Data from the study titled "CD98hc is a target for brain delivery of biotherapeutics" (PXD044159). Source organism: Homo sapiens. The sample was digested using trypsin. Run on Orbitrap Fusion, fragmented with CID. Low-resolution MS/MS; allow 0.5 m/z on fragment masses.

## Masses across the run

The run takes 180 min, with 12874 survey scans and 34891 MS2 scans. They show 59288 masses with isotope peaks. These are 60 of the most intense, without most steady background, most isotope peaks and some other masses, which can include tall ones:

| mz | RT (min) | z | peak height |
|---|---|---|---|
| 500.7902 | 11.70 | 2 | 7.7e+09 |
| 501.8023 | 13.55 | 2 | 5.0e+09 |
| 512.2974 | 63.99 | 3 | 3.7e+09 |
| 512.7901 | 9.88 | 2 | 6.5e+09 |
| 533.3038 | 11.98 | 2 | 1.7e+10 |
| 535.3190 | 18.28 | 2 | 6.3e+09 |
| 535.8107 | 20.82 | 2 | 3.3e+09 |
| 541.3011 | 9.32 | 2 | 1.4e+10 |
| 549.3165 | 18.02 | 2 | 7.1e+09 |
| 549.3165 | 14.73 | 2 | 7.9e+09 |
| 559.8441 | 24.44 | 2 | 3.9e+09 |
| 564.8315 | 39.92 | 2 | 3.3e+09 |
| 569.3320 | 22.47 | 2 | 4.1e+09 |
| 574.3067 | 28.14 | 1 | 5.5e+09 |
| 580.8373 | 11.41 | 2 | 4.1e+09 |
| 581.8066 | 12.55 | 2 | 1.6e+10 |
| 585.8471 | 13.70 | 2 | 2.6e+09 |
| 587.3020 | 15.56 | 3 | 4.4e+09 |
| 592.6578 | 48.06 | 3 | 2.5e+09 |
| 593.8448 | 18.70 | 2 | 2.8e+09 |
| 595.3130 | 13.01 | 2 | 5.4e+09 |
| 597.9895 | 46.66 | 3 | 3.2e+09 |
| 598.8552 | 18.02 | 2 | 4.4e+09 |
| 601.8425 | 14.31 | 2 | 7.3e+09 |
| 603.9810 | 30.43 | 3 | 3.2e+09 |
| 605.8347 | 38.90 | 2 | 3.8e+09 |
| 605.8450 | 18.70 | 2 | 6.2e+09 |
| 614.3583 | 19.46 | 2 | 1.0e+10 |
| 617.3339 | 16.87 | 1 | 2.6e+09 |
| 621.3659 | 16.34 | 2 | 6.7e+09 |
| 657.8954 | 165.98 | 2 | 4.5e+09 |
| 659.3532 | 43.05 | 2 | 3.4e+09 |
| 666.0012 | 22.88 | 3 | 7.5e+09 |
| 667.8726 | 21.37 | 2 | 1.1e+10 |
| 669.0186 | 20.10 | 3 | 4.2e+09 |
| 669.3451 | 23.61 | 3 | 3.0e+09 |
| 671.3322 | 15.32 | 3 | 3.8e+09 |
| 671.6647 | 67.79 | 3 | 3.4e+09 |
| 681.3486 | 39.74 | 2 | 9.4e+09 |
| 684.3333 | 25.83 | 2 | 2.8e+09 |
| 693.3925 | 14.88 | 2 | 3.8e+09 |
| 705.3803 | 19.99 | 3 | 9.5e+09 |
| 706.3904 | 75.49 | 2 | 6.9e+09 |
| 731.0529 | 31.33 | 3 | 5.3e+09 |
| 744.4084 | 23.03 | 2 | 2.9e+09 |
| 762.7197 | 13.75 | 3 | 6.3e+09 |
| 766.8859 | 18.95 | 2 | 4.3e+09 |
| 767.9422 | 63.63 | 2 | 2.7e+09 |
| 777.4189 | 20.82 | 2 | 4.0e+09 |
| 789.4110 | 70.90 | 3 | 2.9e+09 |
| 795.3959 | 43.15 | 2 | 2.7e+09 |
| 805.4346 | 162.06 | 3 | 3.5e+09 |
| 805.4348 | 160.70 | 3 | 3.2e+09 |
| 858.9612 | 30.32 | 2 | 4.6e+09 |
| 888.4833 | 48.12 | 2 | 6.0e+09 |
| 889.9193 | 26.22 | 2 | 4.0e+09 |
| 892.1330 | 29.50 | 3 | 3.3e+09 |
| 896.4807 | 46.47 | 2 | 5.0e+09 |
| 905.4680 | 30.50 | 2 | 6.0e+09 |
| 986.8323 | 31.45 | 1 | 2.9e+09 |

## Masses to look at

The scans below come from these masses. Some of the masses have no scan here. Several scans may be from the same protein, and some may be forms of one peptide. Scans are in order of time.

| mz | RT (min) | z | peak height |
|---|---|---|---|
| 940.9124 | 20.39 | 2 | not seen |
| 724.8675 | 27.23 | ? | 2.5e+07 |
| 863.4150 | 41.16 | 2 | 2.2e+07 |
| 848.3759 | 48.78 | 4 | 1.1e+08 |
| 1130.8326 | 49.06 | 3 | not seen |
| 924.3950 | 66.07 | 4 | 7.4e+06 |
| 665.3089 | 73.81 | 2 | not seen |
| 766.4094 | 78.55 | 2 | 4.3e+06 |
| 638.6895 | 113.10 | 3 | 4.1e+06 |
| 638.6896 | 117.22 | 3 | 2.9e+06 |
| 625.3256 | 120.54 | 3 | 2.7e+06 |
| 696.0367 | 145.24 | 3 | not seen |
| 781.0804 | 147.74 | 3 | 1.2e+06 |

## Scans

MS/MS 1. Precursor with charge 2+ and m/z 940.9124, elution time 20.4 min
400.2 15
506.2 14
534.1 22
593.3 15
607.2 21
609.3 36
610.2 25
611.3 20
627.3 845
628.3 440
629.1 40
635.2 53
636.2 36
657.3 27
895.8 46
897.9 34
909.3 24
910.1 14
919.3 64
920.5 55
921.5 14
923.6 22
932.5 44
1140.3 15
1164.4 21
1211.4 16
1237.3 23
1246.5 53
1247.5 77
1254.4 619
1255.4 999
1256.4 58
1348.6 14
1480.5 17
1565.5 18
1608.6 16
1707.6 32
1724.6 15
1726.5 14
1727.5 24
Matches:
#1 (+229.16)-SGC(+57.02)TPC(+57.02)SC(+57.02)DPQGAVR (weak, 60%)
#2 something unlisted (weak, 40%)
Peaks accounted for: y6 (627.3), y11 (1246.5), b3 (534.1), b4 (635.2), b9 (1254.4), y6-H2O (609.3), b9-NH3 (1237.3), a3 (506.2), a4 (607.2), y6 M+1 (628.3)

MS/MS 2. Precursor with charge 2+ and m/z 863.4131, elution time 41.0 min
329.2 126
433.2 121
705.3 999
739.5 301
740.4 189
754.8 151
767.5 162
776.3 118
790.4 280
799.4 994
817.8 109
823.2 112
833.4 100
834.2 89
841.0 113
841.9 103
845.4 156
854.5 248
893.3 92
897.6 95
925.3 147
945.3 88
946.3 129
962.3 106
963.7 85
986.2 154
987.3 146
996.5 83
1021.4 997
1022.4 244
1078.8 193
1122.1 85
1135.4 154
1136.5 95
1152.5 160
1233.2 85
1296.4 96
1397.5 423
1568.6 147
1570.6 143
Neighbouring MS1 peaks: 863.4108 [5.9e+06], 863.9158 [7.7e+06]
Matches:
#1 (+229.16)-VTC(+57.02)DGAYRPVC(+57.02)AQ (very strong, 99%)
Peaks accounted for: y7 (893.3), y9 (1021.4), y10 (1136.5), y11 (1296.4), y12 (1397.5), b1 (329.2), b4 (705.3), b6 (833.4), b7 (996.5), b8 (1152.5), b11++ (754.8), b12++ (790.4), b8-NH3 (1135.4), precursor-H2O++ (854.5), y9 M+1 (1022.4)

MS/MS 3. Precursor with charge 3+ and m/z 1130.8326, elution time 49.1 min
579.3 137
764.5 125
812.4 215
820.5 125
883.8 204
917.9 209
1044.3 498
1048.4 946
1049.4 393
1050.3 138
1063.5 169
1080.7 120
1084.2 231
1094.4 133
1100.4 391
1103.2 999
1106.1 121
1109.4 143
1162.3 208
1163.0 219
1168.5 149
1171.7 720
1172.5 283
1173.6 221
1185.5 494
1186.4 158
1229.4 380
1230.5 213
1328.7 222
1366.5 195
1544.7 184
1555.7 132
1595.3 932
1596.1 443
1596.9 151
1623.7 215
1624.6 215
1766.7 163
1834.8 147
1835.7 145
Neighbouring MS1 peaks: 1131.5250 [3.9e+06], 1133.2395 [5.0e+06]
Matches:
#1 (+229.16)-GSGVGEC(+57.02)GDHPC(+57.02)LPNPC(+57.02)HGGAPC(+57.02)QNLEAGR isolated at M+1 (strong, 90%)
Peaks accounted for: y9 (1044.3), y11 (1172.5), y12 (1229.4), y15 (1623.7), y15++ (812.4), y17 (1834.8), y17++ (917.9), y20++ (1103.2), y21++ (1171.7), b9 (1048.4), b10 (1185.5), b13 (1555.7), b15 (1766.7), b15++ (883.8), b19++ (1109.4), y24-H2O++ (1328.7), b10-NH3 (1168.5), b19-H2O++ (1100.4), y20-NH3++ or y20-H2O++ (1094.4), y21-NH3++ or y21-H2O++ (1163.0), y13 or b24++ (1366.5), b9 M+1 (1049.4), b10 M+1 (1186.4), y12 M+1 (1230.5), y15 M+1 (1624.6), y17 M+1 (1835.7)

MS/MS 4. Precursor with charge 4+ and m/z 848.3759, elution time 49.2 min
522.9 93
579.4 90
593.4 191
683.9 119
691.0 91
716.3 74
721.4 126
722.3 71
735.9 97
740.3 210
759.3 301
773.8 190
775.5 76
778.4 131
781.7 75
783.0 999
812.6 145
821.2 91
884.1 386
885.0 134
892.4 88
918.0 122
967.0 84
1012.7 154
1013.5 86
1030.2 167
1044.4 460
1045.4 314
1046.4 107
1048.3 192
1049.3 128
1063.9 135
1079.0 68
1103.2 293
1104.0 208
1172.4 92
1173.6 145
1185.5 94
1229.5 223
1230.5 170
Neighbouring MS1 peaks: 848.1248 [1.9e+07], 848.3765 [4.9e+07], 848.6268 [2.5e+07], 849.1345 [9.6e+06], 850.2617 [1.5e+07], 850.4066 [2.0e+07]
Matches:
#1 (+229.16)-GSGVGEC(+57.02)GDHPC(+57.02)LPNPC(+57.02)HGGAPC(+57.02)QNLEAGR isolated at M+1 (strong, 90%)
Peaks accounted for: y9 (1044.4), y9++ (522.9), y11 (1172.4), y12 (1229.5), y13++ (683.9), y15++ (812.6), y17++ (918.0), y20++ (1103.2), y20+++ (735.9), y21+++ (781.7), b6 (716.3), b9 (1048.3), b10 (1185.5), b10++ (593.4), b13++ (778.4), b15++ (884.1), b17++ (1012.7), b20+++ (759.3), b21++ (1173.6), b21+++ (783.0), y21-H2O+++ (775.5), y9 M+1 (1045.4), b9 M+1 (1049.3), y12 M+1 (1230.5)

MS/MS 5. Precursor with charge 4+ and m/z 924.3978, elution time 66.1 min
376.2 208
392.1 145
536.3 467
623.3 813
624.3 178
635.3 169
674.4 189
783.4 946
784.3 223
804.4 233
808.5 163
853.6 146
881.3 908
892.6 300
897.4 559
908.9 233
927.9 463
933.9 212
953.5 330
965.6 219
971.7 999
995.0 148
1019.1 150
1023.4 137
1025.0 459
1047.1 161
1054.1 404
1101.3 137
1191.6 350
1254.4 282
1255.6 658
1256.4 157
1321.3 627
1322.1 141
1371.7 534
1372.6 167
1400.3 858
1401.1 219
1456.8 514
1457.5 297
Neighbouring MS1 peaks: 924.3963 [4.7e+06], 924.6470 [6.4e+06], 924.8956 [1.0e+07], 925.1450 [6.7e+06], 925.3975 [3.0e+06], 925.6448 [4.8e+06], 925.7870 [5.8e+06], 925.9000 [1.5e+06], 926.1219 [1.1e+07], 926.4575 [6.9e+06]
Matches:
#1 (+229.16)-SGC(+57.02)TPC(+57.02)SC(+57.02)DPQGAVRDDC(+57.02)EQMTGLC(+57.02)SC(+57.02)K(+229.16) (very strong, 99%)
Peaks accounted for: y1 (376.2), y2 (536.3), y3 (623.3), y4 (783.4), y4++ (392.1), y6 (953.5), y14++ (995.0), b4 (635.3), b9 (1254.4), b13++ (804.4), b14++ (853.6), b17++ (1047.1), b19++ (1191.6), b20++ (1255.6), b21++ (1321.3), b22++ (1371.7), b23++ (1400.3), b24++ (1456.8), y3 M+1 (624.3), y4 M+1 (784.3)

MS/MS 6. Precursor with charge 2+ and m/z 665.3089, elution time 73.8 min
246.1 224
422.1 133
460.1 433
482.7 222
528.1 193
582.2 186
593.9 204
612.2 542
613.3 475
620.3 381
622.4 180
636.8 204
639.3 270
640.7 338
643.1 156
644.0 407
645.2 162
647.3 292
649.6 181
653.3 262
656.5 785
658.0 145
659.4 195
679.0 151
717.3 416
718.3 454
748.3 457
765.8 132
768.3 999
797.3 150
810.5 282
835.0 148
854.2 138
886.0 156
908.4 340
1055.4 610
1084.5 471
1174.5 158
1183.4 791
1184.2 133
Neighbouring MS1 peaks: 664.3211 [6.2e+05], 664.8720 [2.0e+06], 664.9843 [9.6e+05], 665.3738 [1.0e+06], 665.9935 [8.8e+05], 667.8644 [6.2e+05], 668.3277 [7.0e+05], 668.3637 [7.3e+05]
Matches:
#1 (+229.16)-GADFQC(+57.02)FQQ (very strong, 99%)
Peaks accounted for: y3 (422.1), y4 (582.2), b4 (620.3), b5 (748.3), b6 (908.4), b7 (1055.4), b8 (1183.4), precursor-H2O++ (656.5), b8 M+1 (1184.2)

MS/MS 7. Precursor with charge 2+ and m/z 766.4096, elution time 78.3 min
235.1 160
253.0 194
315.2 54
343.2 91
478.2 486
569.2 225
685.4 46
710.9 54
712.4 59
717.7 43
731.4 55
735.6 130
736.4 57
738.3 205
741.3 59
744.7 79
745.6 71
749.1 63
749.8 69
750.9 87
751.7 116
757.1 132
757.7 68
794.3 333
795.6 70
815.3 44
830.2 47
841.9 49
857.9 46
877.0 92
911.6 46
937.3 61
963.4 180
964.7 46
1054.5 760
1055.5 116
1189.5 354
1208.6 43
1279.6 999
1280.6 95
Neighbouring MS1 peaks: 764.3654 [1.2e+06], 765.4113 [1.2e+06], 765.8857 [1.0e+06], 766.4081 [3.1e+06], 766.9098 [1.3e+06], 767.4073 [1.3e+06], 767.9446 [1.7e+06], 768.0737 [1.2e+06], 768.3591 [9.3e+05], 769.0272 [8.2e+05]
Matches:
#1 (+229.16)-LPEPQPYPGAPH (very strong, 99%)
Peaks accounted for: y2 (253.0), y5 (478.2), y7 (738.3), y9 (963.4), y11 (1189.5), b1 (343.2), b3 (569.2), b5 (794.3), b7 (1054.5), b9 (1208.6), b10 (1279.6), y2-H2O (235.1), a1 (315.2), precursor-H2O++ (757.1), b7 M+1 (1055.5), b10 M+1 (1280.6)

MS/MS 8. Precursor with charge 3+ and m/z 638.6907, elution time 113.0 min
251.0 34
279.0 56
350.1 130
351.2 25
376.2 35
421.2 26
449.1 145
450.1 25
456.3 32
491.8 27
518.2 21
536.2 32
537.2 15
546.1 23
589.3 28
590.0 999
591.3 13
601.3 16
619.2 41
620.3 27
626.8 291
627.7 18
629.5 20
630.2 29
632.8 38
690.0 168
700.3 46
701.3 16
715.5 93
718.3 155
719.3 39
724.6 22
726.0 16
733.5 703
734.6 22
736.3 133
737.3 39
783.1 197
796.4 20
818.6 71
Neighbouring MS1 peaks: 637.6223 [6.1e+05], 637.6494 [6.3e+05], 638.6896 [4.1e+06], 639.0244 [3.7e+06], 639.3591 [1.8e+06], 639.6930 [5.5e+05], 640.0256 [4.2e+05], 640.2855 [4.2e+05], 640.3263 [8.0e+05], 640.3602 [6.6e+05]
Matches:
#1 DYAVSTVPVADGLHLK(+229.16) (very strong, 99%)
Peaks accounted for: y1 (376.2), y5 (796.4), y6++ (456.3), y7++ (491.8), y9++ (590.0), y11++ (690.0), y12++ (733.5), y13++ (783.1), y14++ (818.6), b2 (279.0), b3 (350.1), b4 (449.1), b5 (536.2), b7 (736.3), b5-H2O (518.2), b6-H2O (619.2), b7-H2O (718.3), a2 (251.0), b3 M+1 (351.2), b4 M+1 (450.1), b5 M+1 (537.2), b7-H2O M+1 (719.3), b7 M+1 (737.3)

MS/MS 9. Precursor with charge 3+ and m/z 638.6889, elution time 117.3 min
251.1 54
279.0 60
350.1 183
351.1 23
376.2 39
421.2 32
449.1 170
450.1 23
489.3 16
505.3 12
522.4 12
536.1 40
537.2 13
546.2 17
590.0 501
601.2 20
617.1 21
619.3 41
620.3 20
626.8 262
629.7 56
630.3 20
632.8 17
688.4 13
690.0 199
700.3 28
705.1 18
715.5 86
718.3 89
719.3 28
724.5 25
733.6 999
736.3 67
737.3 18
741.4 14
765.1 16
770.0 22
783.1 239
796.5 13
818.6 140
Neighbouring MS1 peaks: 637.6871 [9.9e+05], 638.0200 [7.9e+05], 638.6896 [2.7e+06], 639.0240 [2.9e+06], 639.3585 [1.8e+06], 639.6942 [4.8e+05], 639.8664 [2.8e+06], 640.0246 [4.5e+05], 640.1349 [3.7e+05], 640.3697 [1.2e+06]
The same precursor as scan 8, but 4 min later. Recurring here: scan 8's b5, b7, y1, y9++, y11++, y12++, y13++ and y14++.
Matches:
#1 DYAVSTVPVADGLHLK(+229.16) (very strong, 99%)
Peaks accounted for: y1 (376.2), y9++ (590.0), y11++ (690.0), y12++ (733.6), y13++ (783.1), y14++ (818.6), b2 (279.0), b3 (350.1), b4 (449.1), b5 (536.1), b7 (736.3), b15++ (770.0), y12-H2O++ (724.5), b6-H2O (619.3), b7-H2O (718.3), a2 (251.1), b3 M+1 (351.1), b4 M+1 (450.1), b5 M+1 (537.2), b6-H2O M+1 (620.3), b7-H2O M+1 (719.3), b7 M+1 (737.3)

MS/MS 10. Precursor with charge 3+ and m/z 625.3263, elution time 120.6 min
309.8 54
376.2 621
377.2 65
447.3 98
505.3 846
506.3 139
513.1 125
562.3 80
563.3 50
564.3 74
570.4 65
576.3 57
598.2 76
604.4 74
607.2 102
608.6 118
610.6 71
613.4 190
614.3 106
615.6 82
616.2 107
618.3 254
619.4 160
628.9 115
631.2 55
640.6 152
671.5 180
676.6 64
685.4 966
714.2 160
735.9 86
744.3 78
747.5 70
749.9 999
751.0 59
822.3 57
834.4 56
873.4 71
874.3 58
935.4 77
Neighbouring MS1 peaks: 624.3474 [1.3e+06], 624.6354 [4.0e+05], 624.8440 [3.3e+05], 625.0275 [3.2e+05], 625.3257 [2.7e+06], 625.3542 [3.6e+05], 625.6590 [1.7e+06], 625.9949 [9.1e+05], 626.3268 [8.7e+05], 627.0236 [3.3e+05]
Matches:
#1 DHM(+15.99)LIPVSMSELEK(+229.16) (moderate, 80%)
#2 DHMLIP(+15.99)VSMSELEK(+229.16) (very weak, 10%)
#3 DHMLIPVSM(+15.99)SELEK(+229.16) (very weak, 5%)
Positional isomers that this scan does not fully resolve.
Peaks accounted for (first sequence): y1 (376.2), y2 (505.3), y3 (618.3), y3++ (309.8), y4 (747.5), y5 (834.4), y8++ (576.3), b4 (513.1), b7 (822.3), b10++ (564.3), b11++ (628.9), b12++ (685.4), b13++ (749.9), a5 (598.2), y1 M+1 (377.2), y2 M+1 (506.3)

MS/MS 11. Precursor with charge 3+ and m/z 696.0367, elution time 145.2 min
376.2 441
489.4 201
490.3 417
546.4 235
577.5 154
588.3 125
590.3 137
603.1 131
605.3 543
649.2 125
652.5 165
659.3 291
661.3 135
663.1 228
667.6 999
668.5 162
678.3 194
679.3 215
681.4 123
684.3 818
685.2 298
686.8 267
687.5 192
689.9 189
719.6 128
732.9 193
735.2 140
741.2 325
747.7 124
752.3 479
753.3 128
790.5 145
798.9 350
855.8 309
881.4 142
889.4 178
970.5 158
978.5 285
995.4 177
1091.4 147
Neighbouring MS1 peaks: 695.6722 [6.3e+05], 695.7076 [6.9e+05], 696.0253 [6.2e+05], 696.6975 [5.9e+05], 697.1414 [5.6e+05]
Matches:
#1 GHTGIGELAAALNEFDNK(+229.16) (strong, 90%)
Peaks accounted for: y1 (376.2), y2 (490.3), y3 (605.3), y4 (752.3), y5 (881.4), y6 (995.4), y8++ (590.3), y10++ (661.3), b11 (978.5), b12++ (546.4), b14++ (667.6), b15++ (741.2), b16++ (798.9), b17++ (855.8), y3-NH3 (588.3), b10-H2O (889.4), y10-H2O++ or b7 (652.5), b12 or y7-NH3 (1091.4), precursor-H2O+++ (689.9), y4 M+1 (753.3)

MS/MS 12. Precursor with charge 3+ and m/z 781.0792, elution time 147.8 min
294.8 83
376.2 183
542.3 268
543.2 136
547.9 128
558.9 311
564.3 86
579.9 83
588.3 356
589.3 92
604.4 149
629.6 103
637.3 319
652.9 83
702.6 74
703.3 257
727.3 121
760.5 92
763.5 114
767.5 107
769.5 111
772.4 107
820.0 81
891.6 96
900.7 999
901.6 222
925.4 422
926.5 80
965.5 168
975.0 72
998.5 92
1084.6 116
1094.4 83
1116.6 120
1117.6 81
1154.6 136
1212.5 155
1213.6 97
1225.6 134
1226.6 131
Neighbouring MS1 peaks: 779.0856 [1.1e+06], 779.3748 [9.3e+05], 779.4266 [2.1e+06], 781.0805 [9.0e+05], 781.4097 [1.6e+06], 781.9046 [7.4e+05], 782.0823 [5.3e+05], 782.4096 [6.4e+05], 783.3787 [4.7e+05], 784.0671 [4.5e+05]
Matches:
#1 GLELEPGAGLFVAQAGGADPDK(+229.16) (strong, 90%)
Peaks accounted for: y1 (376.2), y3 (588.3), y3++ (294.8), y4 (703.3), y10++ (579.9), y11++ (629.6), y12++ (702.6), y17++ (900.7), b5 (542.3), b8 (767.5), b11 (1084.6), b15++ (727.3), b18++ (820.0), y17-H2O++ (891.6), y3 M+1 (589.3)

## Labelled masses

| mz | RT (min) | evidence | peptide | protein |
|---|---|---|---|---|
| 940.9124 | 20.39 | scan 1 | (+229.16)-SGC(+57.02)TPC(+57.02)SC(+57.02)DPQGAVR (uncertain) | AGRN, if the peptide is right |
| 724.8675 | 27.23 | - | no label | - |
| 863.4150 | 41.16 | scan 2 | (+229.16)-VTC(+57.02)DGAYRPVC(+57.02)AQ | AGRN |
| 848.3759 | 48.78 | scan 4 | (+229.16)-GSGVGEC(+57.02)GDHPC(+57.02)LPNPC(+57.02)HGGAPC(+57.02)QNLEAGR isolated at M+1 | AGRN |
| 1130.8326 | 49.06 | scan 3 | (+229.16)-GSGVGEC(+57.02)GDHPC(+57.02)LPNPC(+57.02)HGGAPC(+57.02)QNLEAGR isolated at M+1 | AGRN |
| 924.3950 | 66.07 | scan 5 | (+229.16)-SGC(+57.02)TPC(+57.02)SC(+57.02)DPQGAVRDDC(+57.02)EQMTGLC(+57.02)SC(+57.02)K(+229.16) | AGRN |
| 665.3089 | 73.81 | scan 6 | (+229.16)-GADFQC(+57.02)FQQ | COL18A1 |
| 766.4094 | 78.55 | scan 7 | (+229.16)-LPEPQPYPGAPH | COL18A1 |
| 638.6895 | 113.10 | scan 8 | DYAVSTVPVADGLHLK(+229.16) | DDAH1 |
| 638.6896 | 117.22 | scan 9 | DYAVSTVPVADGLHLK(+229.16) | DDAH1 |
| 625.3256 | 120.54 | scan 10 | DHM(+15.99)LIPVSMSELEK(+229.16) (site uncertain) | DDAH1 |
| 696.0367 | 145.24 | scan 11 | GHTGIGELAAALNEFDNK(+229.16) | CTNNA2 |
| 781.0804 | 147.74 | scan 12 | GLELEPGAGLFVAQAGGADPDK(+229.16) | COL18A1 |

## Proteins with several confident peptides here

- Scans 2, 3, 4 and 5: 3 peptides of Agrin (AGRN, O00468). These scans cover residues 419-431, 842-869 and 1542-1571 of its 2068 residues. Scan 1 may belong here too.
- Scans 6, 7 and 12: 3 peptides of Collagen alpha-1(XVIII) chain (COL18A1, P39060). These scans cover residues 609-630, 1543-1554 and 1599-1607 of its 1754 residues.
- Scans 8, 9 and 10: 2 peptides of N(G),N(G)-dimethylarginine dimethylaminohydrolase 1 (DDAH1, O94760). These scans cover residues 160-175 and 254-267 of its 285 residues.